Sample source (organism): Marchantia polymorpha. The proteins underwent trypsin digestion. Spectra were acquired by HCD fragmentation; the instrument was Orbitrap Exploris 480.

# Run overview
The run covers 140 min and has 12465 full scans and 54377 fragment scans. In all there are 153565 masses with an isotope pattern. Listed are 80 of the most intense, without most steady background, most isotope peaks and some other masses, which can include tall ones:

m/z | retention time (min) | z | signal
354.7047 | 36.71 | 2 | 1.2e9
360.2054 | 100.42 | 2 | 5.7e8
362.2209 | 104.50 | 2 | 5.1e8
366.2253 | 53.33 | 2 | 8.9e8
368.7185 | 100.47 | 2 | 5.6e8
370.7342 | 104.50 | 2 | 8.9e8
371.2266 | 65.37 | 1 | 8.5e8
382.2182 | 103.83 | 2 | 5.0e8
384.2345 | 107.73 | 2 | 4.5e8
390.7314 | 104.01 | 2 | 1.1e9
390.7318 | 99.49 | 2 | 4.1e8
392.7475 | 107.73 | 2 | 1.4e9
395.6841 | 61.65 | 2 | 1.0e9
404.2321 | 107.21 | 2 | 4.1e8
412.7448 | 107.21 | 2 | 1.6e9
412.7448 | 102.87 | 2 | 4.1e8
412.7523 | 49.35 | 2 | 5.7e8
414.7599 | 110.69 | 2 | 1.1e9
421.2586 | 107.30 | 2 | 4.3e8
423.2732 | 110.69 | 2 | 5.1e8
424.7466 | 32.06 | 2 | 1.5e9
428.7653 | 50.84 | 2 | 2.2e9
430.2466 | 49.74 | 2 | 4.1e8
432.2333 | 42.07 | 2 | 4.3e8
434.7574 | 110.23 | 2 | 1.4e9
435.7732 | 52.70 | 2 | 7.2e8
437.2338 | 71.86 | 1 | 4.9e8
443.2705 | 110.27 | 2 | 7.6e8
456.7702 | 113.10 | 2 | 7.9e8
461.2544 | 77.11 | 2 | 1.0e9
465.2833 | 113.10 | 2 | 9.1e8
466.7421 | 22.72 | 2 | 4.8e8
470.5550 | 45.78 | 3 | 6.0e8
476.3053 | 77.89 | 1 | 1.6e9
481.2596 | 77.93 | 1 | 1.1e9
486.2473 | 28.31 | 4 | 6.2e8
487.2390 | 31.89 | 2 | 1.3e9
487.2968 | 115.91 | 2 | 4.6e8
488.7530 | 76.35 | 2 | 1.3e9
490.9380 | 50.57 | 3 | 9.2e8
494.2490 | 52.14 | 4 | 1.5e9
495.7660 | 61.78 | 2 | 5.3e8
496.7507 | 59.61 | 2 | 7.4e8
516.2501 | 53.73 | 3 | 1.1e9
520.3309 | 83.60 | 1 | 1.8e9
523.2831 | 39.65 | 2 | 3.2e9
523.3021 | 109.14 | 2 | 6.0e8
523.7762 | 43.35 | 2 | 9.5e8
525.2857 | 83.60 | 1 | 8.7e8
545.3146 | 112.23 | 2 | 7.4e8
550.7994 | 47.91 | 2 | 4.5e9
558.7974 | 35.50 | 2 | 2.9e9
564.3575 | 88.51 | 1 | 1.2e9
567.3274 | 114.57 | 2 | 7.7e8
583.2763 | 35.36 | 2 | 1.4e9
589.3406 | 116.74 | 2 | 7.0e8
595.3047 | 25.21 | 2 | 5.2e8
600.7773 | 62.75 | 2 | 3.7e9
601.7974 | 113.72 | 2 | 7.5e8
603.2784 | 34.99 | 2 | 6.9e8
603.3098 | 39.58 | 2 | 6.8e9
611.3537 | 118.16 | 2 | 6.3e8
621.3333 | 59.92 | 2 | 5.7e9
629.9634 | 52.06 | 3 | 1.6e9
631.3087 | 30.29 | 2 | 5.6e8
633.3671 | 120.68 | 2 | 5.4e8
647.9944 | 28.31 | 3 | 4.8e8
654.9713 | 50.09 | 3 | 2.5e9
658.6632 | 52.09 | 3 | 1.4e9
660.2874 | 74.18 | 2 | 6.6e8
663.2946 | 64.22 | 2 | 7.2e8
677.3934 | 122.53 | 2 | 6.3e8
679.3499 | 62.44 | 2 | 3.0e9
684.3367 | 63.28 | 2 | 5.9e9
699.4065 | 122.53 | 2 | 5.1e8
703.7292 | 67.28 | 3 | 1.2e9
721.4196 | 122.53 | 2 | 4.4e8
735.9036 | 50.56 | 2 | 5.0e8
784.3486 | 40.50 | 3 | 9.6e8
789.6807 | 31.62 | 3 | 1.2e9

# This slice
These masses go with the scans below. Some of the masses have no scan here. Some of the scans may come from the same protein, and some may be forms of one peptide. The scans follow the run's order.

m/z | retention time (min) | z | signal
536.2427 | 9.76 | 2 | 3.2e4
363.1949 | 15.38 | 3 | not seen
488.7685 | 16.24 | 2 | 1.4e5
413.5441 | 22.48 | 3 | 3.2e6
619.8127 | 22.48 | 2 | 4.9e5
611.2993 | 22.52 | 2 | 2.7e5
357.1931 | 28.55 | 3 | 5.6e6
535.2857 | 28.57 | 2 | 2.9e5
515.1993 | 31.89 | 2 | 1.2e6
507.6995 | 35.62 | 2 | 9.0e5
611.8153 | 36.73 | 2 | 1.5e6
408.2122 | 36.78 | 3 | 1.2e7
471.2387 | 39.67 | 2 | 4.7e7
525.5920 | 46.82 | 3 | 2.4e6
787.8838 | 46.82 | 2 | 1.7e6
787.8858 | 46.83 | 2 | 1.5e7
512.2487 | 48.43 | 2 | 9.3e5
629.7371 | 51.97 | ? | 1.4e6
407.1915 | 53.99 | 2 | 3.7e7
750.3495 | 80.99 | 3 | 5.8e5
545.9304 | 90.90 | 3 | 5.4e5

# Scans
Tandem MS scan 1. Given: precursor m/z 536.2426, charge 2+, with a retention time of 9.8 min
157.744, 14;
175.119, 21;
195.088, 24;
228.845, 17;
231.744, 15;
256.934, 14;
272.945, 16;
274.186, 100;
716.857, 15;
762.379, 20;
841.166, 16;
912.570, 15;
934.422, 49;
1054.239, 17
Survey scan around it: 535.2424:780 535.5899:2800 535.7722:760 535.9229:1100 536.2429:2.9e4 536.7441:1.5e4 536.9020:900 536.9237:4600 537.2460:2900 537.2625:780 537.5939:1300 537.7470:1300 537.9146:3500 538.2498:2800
Suggested sequence: HGDASTGGDVR - 0.99
Peaks accounted for: 175.119 is y1, 195.088 is b2, 274.186 is y2, 762.379 is y8, 934.422 is y10

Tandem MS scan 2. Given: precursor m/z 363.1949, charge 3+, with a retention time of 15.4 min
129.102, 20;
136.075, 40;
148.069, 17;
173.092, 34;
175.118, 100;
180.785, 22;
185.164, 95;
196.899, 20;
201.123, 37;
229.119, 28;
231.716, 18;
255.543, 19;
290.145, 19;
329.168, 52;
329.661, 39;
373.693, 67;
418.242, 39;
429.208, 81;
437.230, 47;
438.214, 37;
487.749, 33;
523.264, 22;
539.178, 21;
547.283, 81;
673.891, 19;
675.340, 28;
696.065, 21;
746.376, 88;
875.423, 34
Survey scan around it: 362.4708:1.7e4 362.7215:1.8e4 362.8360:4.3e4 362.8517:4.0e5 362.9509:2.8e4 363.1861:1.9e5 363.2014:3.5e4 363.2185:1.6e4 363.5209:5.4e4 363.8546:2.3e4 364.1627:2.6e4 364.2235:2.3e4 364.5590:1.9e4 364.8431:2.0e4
Suggested sequence: LVEAQEKDR - 0.99
Peaks accounted for: 175.118 is y1, 185.164 is a2, 201.123 is internal-VE-28, 229.119 is internal-VE, 290.145 is y2, 329.168 is y5-18^2, 329.661 is y5-17^2, 373.693 is y6^2, 418.242 is y3, 429.208 is y7-18^2, 438.214 is y7^2, 487.749 is y8^2, 547.283 is y4, 675.340 is y5, 746.376 is y6, 875.423 is y7

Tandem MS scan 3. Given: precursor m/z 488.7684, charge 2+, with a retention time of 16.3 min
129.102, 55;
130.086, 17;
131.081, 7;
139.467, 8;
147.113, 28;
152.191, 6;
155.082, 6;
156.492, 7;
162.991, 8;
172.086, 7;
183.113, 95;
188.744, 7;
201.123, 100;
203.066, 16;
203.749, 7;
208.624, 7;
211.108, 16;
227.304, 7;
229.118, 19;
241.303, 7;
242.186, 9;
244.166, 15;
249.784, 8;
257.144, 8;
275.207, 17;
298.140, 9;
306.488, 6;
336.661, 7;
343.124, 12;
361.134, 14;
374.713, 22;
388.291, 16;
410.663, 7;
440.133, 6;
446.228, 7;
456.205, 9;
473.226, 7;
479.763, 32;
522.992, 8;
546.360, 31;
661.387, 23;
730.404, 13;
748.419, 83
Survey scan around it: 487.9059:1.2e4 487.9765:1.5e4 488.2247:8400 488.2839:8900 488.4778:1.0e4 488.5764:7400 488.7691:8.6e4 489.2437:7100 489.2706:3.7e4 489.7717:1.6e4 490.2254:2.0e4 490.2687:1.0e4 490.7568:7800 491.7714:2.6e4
Suggested sequence: EVSDGTLKK - 0.99
Peaks accounted for: 129.102 is y1-18, 130.086 is y1-17, 147.113 is y1, 201.123 is a2, 203.066 is internal-SD, 211.108 is b2-18, 229.118 is b2, 242.186 is internal-LK, 275.207 is y2, 298.140 is b3-18, 361.134 is internal-SDGT, 374.713 is y7^2, 388.291 is y3, 479.763 is prec-18^2, 546.360 is y5, 661.387 is y6, 730.404 is y7-18, 748.419 is y7

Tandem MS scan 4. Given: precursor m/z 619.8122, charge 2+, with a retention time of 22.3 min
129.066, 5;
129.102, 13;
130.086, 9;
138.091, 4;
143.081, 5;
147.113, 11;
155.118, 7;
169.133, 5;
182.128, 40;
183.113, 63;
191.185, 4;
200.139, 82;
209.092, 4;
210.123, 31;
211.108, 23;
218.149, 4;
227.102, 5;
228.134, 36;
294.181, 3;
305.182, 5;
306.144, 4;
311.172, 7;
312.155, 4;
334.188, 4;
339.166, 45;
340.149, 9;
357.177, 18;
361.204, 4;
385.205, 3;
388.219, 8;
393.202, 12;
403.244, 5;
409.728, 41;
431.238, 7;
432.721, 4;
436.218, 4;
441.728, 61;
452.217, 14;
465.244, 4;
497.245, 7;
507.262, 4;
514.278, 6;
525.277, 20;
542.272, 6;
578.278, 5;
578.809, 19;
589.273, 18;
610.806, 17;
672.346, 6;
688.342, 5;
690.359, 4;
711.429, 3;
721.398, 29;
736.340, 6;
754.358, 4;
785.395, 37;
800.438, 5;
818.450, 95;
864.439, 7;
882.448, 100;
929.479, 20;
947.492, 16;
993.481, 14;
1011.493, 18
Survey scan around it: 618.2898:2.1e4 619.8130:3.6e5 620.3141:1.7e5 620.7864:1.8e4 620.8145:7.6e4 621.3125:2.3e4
Suggested sequence: QVEPPVHM(ox)SAK - 0.99
Peaks accounted for: 129.102 is y1-18, 130.086 is y1-17, 147.113 is y1, 200.139 is a2, 209.092 is internal-EP-18, 210.123 is b2-18, 211.108 is b2-17, 218.149 is y2, 227.102 is internal-EP, 228.134 is b2, 294.181 is internal-PPV, 305.182 is y3, 334.188 is internal-PVH, 339.166 is b3-18, 340.149 is b3-17, 357.177 is b3, 361.204 is y7-64^2, 385.205 is b7-18^2, 388.219 is y4-64, 393.202 is y7^2, 409.728 is y8-64^2, 431.238 is internal-PPVH, 432.721 is y8-18^2, 436.218 is b4-18, 441.728 is y8^2, 452.217 is y4, 497.245 is y9-18^2, 525.277 is y5-64, 578.278 is internal-PPVHM(ox), 589.273 is y5, 610.806 is prec-18^2, 688.342 is y6, 721.398 is y7-64, 785.395 is y7, 818.450 is y8-64, 864.439 is y8-18, 882.448 is y8, 947.492 is y9-64, 993.481 is y9-18, 1011.493 is y9

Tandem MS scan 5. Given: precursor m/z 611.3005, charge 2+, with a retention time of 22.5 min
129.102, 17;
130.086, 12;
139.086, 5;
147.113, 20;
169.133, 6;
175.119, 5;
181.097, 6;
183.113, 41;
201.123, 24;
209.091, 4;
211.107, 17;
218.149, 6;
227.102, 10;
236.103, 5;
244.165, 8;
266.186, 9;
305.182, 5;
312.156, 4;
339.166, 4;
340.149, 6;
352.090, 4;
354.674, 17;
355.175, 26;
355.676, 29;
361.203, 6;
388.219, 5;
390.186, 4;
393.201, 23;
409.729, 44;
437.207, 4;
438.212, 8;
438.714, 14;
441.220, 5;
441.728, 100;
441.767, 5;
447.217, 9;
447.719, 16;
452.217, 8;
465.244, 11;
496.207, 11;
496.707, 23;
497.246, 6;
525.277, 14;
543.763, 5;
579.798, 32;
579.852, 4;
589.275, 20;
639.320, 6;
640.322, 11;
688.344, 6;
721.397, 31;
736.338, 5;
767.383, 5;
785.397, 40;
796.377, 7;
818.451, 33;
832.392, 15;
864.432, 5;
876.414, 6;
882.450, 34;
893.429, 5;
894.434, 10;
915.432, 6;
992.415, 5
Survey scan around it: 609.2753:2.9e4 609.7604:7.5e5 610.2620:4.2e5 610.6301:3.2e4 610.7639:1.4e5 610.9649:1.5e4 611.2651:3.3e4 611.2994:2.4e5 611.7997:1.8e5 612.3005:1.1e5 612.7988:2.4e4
Relative to scan 4, this peptide measures about 17.02 Da lighter. Recurring here: scan 4's y3, y4, y5, y6, y7, y7^2, y8 and y8^2. Shifted by that mass: scan 4's b2 to 211.107, b3 to 340.149.
Suggested sequence: (pyro)-QVEPPVHM(ox)SAK - 0.99
Peaks accounted for: 129.102 is y1-18, 130.086 is y1-17, 147.113 is y1, 183.113 is a2, 201.123 is y2-17, 209.091 is internal-EP-18, 211.107 is b2, 218.149 is y2, 227.102 is internal-EP, 305.182 is y3, 312.156 is a3, 340.149 is b3, 361.203 is y7-64^2, 388.219 is y4-64, 393.201 is y7^2, 409.729 is y8-64^2, 437.207 is b4, 441.728 is y8^2, 452.217 is y4, 497.246 is y9-18^2, 525.277 is y5-64, 589.275 is y5, 688.344 is y6, 721.397 is y7-64, 767.383 is y7-18, 785.397 is y7, 818.451 is y8-64, 864.432 is y8-18, 882.450 is y8

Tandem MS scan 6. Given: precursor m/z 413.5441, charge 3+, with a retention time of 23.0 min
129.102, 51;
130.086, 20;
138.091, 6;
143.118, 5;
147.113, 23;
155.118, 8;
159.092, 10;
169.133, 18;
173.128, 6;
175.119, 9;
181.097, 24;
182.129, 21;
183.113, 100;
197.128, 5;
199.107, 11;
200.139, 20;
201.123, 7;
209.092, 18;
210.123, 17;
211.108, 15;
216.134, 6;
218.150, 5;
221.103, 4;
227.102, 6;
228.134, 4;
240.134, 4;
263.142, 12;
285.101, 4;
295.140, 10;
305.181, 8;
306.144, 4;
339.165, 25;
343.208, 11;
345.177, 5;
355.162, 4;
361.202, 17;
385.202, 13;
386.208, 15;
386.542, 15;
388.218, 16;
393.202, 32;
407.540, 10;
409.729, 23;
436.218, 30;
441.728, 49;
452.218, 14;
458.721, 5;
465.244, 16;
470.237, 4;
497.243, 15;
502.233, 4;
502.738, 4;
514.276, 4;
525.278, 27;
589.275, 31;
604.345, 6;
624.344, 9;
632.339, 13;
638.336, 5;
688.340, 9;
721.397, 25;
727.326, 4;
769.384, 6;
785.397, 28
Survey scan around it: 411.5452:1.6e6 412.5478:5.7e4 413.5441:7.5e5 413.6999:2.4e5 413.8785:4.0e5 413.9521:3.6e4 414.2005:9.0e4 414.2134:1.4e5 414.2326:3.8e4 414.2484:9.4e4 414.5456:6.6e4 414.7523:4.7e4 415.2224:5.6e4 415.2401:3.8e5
Same neutral mass as scan 4, at another charge. Shared peaks include scan 4's y2, y3, y4, y5, y6, y7, y7^2 and y8^2.
Suggested sequence: QVEPPVHM(ox)SAK - 0.99
Peaks accounted for: 129.102 is y1-18, 130.086 is y1-17, 147.113 is y1, 169.133 is internal-PV-28, 197.128 is internal-PV, 199.107 is internal-EP-28, 200.139 is a2, 201.123 is y2-17, 209.092 is internal-EP-18, 210.123 is b2-18, 211.108 is b2-17, 218.150 is y2, 227.102 is internal-EP, 228.134 is b2, 263.142 is y5-64^2, 285.101 is internal-HM(ox), 295.140 is y5^2, 305.181 is y3, 339.165 is b3-18, 361.202 is y7-64^2, 385.202 is b7-18^2, 388.218 is y4-64, 393.202 is y7^2, 407.540 is prec-18^3, 409.729 is y8-64^2, 436.218 is b4-18, 441.728 is y8^2, 452.218 is y4, 458.721 is b8-18^2, 497.243 is y9-18^2, 502.233 is b9-18^2, 502.738 is b9-18^2 13C, 525.278 is y5-64, 589.275 is y5, 624.344 is y6-64, 632.339 is b6-18, 688.340 is y6, 721.397 is y7-64, 785.397 is y7

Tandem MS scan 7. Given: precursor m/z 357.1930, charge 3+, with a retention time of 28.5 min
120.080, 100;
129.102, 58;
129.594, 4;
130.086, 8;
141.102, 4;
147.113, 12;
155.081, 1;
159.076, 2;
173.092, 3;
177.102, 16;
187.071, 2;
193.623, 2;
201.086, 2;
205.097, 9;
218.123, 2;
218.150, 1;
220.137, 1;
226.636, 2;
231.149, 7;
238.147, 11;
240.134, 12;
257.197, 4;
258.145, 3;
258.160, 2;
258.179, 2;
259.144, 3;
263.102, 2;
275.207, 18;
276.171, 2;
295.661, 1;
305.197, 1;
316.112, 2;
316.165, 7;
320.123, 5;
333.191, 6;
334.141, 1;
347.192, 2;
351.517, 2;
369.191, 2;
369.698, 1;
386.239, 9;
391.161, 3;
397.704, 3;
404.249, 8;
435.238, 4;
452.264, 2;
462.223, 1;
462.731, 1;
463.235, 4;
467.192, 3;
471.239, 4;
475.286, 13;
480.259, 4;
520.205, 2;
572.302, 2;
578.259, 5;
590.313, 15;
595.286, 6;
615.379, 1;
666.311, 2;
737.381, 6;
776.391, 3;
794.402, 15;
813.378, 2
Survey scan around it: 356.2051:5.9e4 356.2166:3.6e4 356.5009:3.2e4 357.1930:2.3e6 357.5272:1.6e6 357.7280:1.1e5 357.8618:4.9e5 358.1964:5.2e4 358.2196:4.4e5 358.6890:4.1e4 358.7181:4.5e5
Suggested sequence: KFGFDAEKK - 0.99
Peaks accounted for: 120.080 is immonium F, 129.102 is y1-18, 129.594 is y2-17^2, 130.086 is y1-17, 147.113 is y1, 159.076 is internal-DA-28, 173.092 is internal-AE-28, 177.102 is internal-FG-28, 187.071 is internal-DA, 193.623 is y3-18^2, 201.086 is internal-AE, 205.097 is internal-FG, 238.147 is y4^2, 240.134 is internal-EK-18, 257.197 is y2-18, 258.145 is internal-EK, 258.160 is b2-18, 258.179 is y2-17, 259.144 is b2-17, 263.102 is internal-FD, 275.207 is y2, 276.171 is b2, 295.661 is y5^2, 305.197 is a3, 316.112 is internal-DAE, 316.165 is b3-17, 320.123 is internal-GFD, 333.191 is b3, 334.141 is internal-FDA, 351.517 is prec-17^3, 369.191 is y6^2, 386.239 is y3-18, 391.161 is internal-GFDA, 397.704 is y7^2, 404.249 is y3, 452.264 is a4, 463.235 is b4-17, 467.192 is internal-FGFD, 471.239 is y8^2, 475.286 is y4, 480.259 is b4, 572.302 is y5-18, 578.259 is b5-17, 590.313 is y5, 595.286 is b5, 737.381 is y6, 776.391 is y7-18, 794.402 is y7

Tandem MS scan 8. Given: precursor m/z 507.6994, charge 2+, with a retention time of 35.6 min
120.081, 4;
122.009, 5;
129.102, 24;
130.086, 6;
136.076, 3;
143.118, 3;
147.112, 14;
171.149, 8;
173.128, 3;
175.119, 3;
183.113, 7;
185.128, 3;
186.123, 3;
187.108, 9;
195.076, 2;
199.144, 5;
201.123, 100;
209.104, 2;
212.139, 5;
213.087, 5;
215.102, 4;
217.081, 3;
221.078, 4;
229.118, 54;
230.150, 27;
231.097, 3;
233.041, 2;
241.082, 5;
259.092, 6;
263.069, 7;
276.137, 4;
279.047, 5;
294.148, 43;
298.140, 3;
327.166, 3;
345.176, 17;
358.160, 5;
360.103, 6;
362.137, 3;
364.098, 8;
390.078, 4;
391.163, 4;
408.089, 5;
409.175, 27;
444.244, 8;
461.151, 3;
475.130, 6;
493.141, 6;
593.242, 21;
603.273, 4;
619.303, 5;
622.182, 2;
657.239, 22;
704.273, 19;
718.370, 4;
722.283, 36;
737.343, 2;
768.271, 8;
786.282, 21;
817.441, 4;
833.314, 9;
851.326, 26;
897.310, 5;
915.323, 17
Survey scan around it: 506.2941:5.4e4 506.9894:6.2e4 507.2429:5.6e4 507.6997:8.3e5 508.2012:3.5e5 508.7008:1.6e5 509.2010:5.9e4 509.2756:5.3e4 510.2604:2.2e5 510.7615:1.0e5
Suggested sequence: VEEC(mmts)VDM(ox)K - 0.99
Peaks accounted for: 129.102 is y1-18, 130.086 is y1-17, 147.112 is y1, 187.108 is internal-VD-28, 201.123 is a2, 215.102 is internal-VD, 229.118 is b2, 230.150 is y2-64, 231.097 is internal-EE-28, 241.082 is internal-EE-18, 259.092 is internal-EE, 263.069 is internal-DM(ox), 276.137 is y2-18, 279.047 is internal-EC(mmts), 294.148 is y2, 345.176 is y3-64, 358.160 is b3, 362.137 is internal-VDM(ox), 364.098 is internal-C(mmts)VD, 390.078 is internal-EEC(mmts)-18, 391.163 is y3-18, 408.089 is internal-EEC(mmts), 409.175 is y3, 444.244 is y4-64, 493.141 is internal-EC(mmts)VD, 593.242 is y5-64, 657.239 is y5, 722.283 is y6-64, 768.271 is y6-18, 786.282 is y6, 851.326 is y7-64, 897.310 is y7-18, 915.323 is y7

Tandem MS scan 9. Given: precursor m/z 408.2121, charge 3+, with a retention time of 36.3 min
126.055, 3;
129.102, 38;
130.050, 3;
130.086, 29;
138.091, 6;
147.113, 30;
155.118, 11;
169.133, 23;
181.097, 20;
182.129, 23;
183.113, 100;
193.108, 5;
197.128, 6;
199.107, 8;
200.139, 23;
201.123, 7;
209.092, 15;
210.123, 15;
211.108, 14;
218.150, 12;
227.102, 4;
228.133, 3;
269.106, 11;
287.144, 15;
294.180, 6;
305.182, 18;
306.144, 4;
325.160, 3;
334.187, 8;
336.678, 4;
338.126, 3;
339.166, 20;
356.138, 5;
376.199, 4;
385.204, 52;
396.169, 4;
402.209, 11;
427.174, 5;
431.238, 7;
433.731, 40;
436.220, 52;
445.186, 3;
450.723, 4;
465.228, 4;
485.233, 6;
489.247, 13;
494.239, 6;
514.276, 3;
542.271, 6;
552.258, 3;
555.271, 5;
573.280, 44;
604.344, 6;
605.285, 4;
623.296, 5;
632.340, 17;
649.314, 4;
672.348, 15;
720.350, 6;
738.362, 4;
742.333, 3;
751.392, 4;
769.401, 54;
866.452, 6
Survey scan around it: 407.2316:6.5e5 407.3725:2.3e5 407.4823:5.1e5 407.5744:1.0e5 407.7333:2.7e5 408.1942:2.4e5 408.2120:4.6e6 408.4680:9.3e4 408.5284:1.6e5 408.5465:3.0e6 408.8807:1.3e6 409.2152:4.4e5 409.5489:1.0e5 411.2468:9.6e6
Compared with scan 4, the neutral mass is about 16.00 Da lighter. The peaks in common include that scan's b2, y1, y2 and y3. Moved by the same mass, divided by the ion's charge: scan 4's y4 to 436.220, y5 to 573.280, y6 to 672.348, y7 to 769.401, y7^2 to 385.204.
Suggested sequence: QVEPPVHMSAK - 0.99
Peaks accounted for: 129.102 is y1-18, 130.086 is y1-17, 147.113 is y1, 169.133 is internal-PV-28, 197.128 is internal-PV, 199.107 is internal-EP-28, 200.139 is a2, 201.123 is y2-17, 209.092 is internal-EP-18, 210.123 is b2-18, 211.108 is b2-17, 218.150 is y2, 227.102 is internal-EP, 228.133 is b2, 269.106 is internal-HM, 287.144 is y5^2, 294.180 is internal-PPV, 305.182 is y3, 334.187 is internal-PVH, 336.678 is y6^2, 338.126 is internal-HMS-18, 339.166 is b3-18, 356.138 is internal-HMS, 376.199 is y7-18^2, 385.204 is y7^2, 402.209 is prec-18^3, 427.174 is internal-HMSA, 431.238 is internal-PPVH, 433.731 is y8^2, 436.220 is y4, 450.723 is b8-18^2, 465.228 is internal-PVHM, 489.247 is y9-18^2, 494.239 is b9-18^2, 552.258 is internal-PVHMS, 555.271 is y5-18, 573.280 is y5, 623.296 is internal-PVHMSA, 632.340 is b6-18, 649.314 is internal-PPVHMS, 672.348 is y6, 751.392 is y7-18, 769.401 is y7, 866.452 is y8

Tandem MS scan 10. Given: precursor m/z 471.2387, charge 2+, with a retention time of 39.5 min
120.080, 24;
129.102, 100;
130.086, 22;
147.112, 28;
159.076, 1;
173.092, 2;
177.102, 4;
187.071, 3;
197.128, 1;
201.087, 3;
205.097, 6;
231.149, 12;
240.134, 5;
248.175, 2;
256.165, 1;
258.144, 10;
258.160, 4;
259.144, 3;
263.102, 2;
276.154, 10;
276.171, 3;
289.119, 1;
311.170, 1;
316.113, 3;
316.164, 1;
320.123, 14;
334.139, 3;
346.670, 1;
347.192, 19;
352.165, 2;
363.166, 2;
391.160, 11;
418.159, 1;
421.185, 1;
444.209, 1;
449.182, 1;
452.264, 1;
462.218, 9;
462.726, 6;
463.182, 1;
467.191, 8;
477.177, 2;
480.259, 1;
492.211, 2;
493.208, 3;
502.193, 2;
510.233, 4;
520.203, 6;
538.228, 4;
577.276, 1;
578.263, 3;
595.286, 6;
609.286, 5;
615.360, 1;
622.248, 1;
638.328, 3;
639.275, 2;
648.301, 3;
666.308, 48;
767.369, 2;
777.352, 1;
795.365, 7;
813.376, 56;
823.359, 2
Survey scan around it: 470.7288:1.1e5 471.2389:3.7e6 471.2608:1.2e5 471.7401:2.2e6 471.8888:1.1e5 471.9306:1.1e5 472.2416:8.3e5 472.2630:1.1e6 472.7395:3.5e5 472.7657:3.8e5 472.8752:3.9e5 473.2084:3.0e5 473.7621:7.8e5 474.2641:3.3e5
Compared with scan 7, this peptide measures about 128.09 Da lighter. Shared peaks include scan 7's b2, b4, b5 and y1. Shifted by that mass: that scan's y3 to 276.154 (y2 here), y4 to 347.192 (y3 here), y5 to 462.218 (y4 here), y6 to 609.286 (y5 here), y7 to 666.308 (y6 here).
Suggested sequence: KFGFDAEK - 0.99
Peaks accounted for: 120.080 is immonium F, 129.102 is y1-18, 130.086 is y1-17, 147.112 is y1, 159.076 is internal-DA-28, 173.092 is internal-AE-28, 177.102 is internal-FG-28, 187.071 is internal-DA, 201.087 is internal-AE, 205.097 is internal-FG, 248.175 is a2, 258.144 is y2-18, 258.160 is b2-18, 259.144 is b2-17, 263.102 is internal-FD, 276.154 is y2, 276.171 is b2, 316.113 is internal-DAE, 316.164 is b3-17, 320.123 is internal-GFD, 334.139 is internal-FDA, 347.192 is y3, 352.165 is internal-FGF, 391.160 is internal-GFDA, 444.209 is y4-18, 452.264 is a4, 462.218 is y4, 462.726 is prec-17^2, 463.182 is internal-FDAE, 467.191 is internal-FGFD, 480.259 is b4, 577.276 is b5-18, 578.263 is b5-17, 595.286 is b5, 609.286 is y5, 648.301 is y6-18, 666.308 is y6, 767.369 is a7, 777.352 is b7-18, 795.365 is b7, 813.376 is y7

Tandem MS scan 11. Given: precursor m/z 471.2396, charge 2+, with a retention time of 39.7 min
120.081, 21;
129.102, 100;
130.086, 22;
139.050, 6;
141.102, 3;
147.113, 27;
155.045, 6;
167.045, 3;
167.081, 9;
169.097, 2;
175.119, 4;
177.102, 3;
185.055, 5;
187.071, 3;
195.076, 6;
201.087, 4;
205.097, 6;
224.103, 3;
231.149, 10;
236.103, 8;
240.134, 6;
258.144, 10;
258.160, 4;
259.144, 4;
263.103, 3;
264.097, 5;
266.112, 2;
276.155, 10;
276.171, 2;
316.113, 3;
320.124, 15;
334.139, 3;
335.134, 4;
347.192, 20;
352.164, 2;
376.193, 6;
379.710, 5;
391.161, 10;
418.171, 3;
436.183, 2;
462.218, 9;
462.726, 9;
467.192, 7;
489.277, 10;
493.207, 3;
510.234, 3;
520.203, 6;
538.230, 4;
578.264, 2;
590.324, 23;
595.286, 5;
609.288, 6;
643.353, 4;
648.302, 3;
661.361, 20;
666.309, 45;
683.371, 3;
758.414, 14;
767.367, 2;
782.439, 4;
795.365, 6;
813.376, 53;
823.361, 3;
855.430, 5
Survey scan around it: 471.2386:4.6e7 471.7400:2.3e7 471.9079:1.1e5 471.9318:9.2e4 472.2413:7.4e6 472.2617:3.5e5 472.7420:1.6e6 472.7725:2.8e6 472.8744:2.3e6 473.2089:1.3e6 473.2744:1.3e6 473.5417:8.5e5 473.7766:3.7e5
Same precursor as scan 10 and at about the same time. The peaks in common include scan 10's b7, y1, y2, y3, y4, y5, y6 and y7.
Suggested sequence: KFGFDAEK - 0.99
Peaks accounted for: 120.081 is immonium F, 129.102 is y1-18, 130.086 is y1-17, 147.113 is y1, 177.102 is internal-FG-28, 187.071 is internal-DA, 201.087 is internal-AE, 205.097 is internal-FG, 258.144 is y2-18, 258.160 is b2-18, 259.144 is b2-17, 263.103 is internal-FD, 276.155 is y2, 276.171 is b2, 316.113 is internal-DAE, 320.124 is internal-GFD, 334.139 is internal-FDA, 347.192 is y3, 352.164 is internal-FGF, 391.161 is internal-GFDA, 462.218 is y4, 462.726 is prec-17^2, 467.192 is internal-FGFD, 578.264 is b5-17, 595.286 is b5, 609.288 is y5, 666.309 is y6, 767.367 is a7, 795.365 is b7, 813.376 is y7

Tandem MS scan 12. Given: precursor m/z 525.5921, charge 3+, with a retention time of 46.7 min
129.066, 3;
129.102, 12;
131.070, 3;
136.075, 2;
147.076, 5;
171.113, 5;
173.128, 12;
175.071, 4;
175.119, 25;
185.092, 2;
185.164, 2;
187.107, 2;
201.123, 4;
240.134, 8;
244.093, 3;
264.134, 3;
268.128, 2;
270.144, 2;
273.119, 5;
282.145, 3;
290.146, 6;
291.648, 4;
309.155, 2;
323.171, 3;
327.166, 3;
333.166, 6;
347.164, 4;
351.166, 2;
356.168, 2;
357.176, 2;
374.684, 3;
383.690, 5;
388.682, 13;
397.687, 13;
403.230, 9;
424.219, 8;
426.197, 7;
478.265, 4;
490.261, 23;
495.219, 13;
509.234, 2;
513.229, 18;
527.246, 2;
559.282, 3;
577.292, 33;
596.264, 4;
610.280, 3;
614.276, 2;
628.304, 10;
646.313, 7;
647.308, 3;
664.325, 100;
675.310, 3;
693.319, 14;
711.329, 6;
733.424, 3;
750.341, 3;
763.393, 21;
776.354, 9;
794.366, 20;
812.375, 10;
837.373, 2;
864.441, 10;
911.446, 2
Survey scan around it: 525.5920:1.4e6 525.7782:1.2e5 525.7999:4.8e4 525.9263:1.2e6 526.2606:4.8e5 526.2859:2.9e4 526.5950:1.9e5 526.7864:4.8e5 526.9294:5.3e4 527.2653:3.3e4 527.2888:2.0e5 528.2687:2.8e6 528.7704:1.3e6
Suggested sequence: (pyro)-QKGESPTTVSSSIDR - 0.99
Peaks accounted for: 147.076 is internal-SS-28, 173.128 is internal-TV-28, 175.071 is internal-SS, 175.119 is y1, 185.092 is internal-SP, 187.107 is internal-VS, 201.123 is internal-TV, 240.134 is b2, 273.119 is y2-17, 290.146 is y2, 347.164 is b7-18^2, 356.168 is b7^2, 397.687 is b8-18^2, 403.230 is y3, 426.197 is b4, 490.261 is y4, 495.219 is b5-18, 513.229 is b5, 559.282 is y5-18, 577.292 is y5, 610.280 is b6, 646.313 is y6-18, 664.325 is y6, 693.319 is b7-18, 711.329 is b7, 763.393 is y7, 794.366 is b8-18, 812.375 is b8, 864.441 is y8, 911.446 is b9

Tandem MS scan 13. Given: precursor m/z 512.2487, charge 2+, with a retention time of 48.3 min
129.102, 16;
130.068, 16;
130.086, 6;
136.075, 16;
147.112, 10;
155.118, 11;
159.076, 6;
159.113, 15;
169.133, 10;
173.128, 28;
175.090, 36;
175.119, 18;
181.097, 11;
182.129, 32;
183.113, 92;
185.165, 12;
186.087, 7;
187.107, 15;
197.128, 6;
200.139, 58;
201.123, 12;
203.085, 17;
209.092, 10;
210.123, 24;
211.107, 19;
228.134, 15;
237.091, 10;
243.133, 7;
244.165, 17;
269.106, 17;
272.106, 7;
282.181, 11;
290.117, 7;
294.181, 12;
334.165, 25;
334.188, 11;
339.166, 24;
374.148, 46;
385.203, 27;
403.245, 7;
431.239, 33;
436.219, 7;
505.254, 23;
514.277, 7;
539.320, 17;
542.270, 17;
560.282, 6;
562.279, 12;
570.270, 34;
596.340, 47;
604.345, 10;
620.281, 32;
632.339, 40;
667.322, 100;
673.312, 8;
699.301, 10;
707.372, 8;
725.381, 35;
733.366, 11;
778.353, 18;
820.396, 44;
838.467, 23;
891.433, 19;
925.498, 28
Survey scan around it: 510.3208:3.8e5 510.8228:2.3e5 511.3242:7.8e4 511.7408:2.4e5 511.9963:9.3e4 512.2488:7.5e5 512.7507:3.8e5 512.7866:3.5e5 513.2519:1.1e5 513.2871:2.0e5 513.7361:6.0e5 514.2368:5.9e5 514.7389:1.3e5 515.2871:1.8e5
Compared with scan 9, this peptide measures about 199.13 Da lighter. Recurring here: that scan's b2. Moved by the same mass, divided by the ion's charge: scan 9's y4 to 237.091 (y2 here), y5 to 374.148 (y3 here), y7 to 570.270 (y5 here), y8 to 667.322 (y6 here), y8^2 to 334.165 (y6^2 here).
Suggested sequence: QVEPPVHMS - 0.99
Peaks accounted for: 200.139 is a2, 210.123 is b2-18, 211.107 is b2-17, 228.134 is b2, 237.091 is y2, 294.181 is internal-PPV, 334.165 is y6^2, 334.188 is internal-PVH, 339.166 is b3-18, 374.148 is y3, 385.203 is b7-18^2, 431.239 is internal-PPVH, 436.219 is b4-18, 562.279 is internal-PPVHM, 570.270 is y5, 632.339 is b6-18, 667.322 is y6, 778.353 is y7-18

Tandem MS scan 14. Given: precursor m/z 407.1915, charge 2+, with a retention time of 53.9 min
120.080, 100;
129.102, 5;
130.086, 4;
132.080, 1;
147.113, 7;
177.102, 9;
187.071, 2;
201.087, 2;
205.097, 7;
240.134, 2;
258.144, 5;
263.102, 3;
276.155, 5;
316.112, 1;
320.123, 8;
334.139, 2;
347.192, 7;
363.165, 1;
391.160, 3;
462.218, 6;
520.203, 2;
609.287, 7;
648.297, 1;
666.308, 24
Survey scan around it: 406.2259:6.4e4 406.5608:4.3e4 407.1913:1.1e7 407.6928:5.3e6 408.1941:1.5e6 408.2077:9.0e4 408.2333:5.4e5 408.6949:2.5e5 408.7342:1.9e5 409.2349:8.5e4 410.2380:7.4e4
Compared with scan 10, this peptide measures about 128.09 Da lighter. Shared peaks include scan 10's y1, y2, y3, y4, y5 and y6.
Suggested sequence: FGFDAEK - 0.99
Peaks accounted for: 120.080 is immonium F, 129.102 is y1-18, 130.086 is y1-17, 147.113 is y1, 177.102 is a2, 187.071 is internal-DA, 201.087 is internal-AE, 205.097 is b2, 258.144 is y2-18, 263.102 is internal-FD, 276.155 is y2, 316.112 is internal-DAE, 320.123 is internal-GFD, 334.139 is internal-FDA, 347.192 is y3, 391.160 is internal-GFDA, 462.218 is y4, 609.287 is y5, 648.297 is y6-18, 666.308 is y6

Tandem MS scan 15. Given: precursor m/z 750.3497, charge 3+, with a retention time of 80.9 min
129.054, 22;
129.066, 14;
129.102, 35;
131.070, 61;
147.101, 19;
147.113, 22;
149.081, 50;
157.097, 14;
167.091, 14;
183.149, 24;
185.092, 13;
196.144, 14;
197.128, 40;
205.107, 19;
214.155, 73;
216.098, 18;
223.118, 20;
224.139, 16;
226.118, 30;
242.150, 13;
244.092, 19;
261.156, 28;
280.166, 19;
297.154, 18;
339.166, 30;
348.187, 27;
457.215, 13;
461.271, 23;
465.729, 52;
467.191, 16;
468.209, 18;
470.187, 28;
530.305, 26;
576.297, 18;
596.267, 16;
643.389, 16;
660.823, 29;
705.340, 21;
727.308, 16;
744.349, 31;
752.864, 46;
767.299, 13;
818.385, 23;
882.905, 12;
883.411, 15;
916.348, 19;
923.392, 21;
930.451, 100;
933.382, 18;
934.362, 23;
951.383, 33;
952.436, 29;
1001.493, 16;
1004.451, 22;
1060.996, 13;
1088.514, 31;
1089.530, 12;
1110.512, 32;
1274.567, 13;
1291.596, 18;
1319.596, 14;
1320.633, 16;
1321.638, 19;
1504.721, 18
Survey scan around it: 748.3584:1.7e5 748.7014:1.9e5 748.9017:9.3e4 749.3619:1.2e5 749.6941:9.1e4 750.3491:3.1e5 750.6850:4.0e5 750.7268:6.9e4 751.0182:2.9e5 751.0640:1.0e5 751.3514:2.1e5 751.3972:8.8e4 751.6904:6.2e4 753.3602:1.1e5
Suggested sequence: none found

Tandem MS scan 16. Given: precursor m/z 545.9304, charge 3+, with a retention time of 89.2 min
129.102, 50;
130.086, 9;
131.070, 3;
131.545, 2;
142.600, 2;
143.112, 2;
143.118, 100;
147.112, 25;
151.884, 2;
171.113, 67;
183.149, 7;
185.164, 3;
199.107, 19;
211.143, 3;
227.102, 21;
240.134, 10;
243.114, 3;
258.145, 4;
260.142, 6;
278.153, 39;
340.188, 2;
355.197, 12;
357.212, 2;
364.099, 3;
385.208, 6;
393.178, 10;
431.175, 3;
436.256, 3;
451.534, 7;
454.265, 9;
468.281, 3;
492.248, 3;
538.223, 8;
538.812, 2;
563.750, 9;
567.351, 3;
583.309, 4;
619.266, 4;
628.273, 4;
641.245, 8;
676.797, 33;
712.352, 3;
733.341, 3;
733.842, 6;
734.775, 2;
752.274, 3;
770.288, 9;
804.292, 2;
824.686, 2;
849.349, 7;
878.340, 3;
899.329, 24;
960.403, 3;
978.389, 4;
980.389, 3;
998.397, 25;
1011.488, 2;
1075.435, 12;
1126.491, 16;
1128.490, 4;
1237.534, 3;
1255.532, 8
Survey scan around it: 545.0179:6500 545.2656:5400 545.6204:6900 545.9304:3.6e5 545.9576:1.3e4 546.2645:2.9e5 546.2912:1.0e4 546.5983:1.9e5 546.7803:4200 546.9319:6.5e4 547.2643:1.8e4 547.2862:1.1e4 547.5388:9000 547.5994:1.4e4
Suggested sequence: AVLPEKVEEC(mmts)VDMK - 0.99
Peaks accounted for: 129.102 is y1-18, 130.086 is y1-17, 143.118 is a2, 147.112 is y1, 171.113 is b2, 183.149 is internal-LP-28, 199.107 is internal-PE-28, 211.143 is internal-LP, 227.102 is internal-PE, 240.134 is internal-EK-18, 258.145 is internal-EK, 260.142 is y2-18, 278.153 is y2, 340.188 is internal-LPE, 355.197 is internal-PEK, 357.212 is internal-EKV, 364.099 is internal-C(mmts)VD, 393.178 is y3, 451.534 is y11^3, 454.265 is internal-PEKV, 468.281 is internal-LPEK, 492.248 is y4, 563.750 is y9^2, 583.309 is internal-PEKVE, 619.266 is y10-18^2, 628.273 is y10^2, 641.245 is y5, 676.797 is y11^2, 712.352 is internal-PEKVEE, 733.341 is y12^2, 752.274 is y6-18, 770.288 is y6, 899.329 is y7, 980.389 is y8-18, 998.397 is y8, 1126.491 is y9, 1237.534 is y10-18, 1255.532 is y10

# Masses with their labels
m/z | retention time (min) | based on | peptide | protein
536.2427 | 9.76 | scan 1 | HGDASTGGDVR | Uncharacterized protein (A0A176WCI0)
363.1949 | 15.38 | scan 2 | LVEAQEKDR | Uncharacterized protein (A0A176WCI0)
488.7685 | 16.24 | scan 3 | EVSDGTLKK | Uncharacterized protein (A0A176WCI0)
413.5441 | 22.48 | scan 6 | QVEPPVHM(ox)SAK | Uncharacterized protein (A0A176WCI0)
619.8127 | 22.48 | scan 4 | QVEPPVHM(ox)SAK | Uncharacterized protein (A0A176WCI0)
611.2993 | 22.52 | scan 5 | (pyro)-QVEPPVHM(ox)SAK | Uncharacterized protein (A0A176WCI0)
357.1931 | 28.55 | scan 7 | KFGFDAEKK | Uncharacterized protein (A0A176WCI0)
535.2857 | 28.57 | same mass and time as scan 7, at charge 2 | KFGFDAEKK | Uncharacterized protein (A0A176WCI0)
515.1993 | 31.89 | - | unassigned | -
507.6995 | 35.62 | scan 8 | VEEC(mmts)VDM(ox)K | Uncharacterized protein (A0A176WCI0)
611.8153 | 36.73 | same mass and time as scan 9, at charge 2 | QVEPPVHMSAK | Uncharacterized protein (A0A176WCI0)
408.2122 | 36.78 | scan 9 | QVEPPVHMSAK | Uncharacterized protein (A0A176WCI0)
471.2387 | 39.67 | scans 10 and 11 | KFGFDAEK | Uncharacterized protein (A0A176WCI0)
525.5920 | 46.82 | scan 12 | (pyro)-QKGESPTTVSSSIDR | Uncharacterized protein (A0A176WCI0)
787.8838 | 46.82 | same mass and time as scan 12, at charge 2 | (pyro)-QKGESPTTVSSSIDR | Uncharacterized protein (A0A176WCI0)
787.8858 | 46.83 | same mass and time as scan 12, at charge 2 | (pyro)-QKGESPTTVSSSIDR | Uncharacterized protein (A0A176WCI0)
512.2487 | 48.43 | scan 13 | QVEPPVHMS | Uncharacterized protein (A0A176WCI0)
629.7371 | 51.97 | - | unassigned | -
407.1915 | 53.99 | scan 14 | FGFDAEK | Uncharacterized protein (A0A176WCI0)
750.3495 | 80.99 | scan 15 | unassigned | -
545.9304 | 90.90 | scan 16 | AVLPEKVEEC(mmts)VDMK | Uncharacterized protein (A0A176WCI0)

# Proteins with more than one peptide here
- Scans 1, 2, 3, 4, 5, 6, 7, 8, 9, 10, 11, 12, 13, 14 and 16: 11 peptides of Uncharacterized protein (AXG93_773s1860, A0A176WCI0). These scans cover residues 95-103, 111-124, 127-135, 268-276, 290-315 and 321-331 of its 400 residues.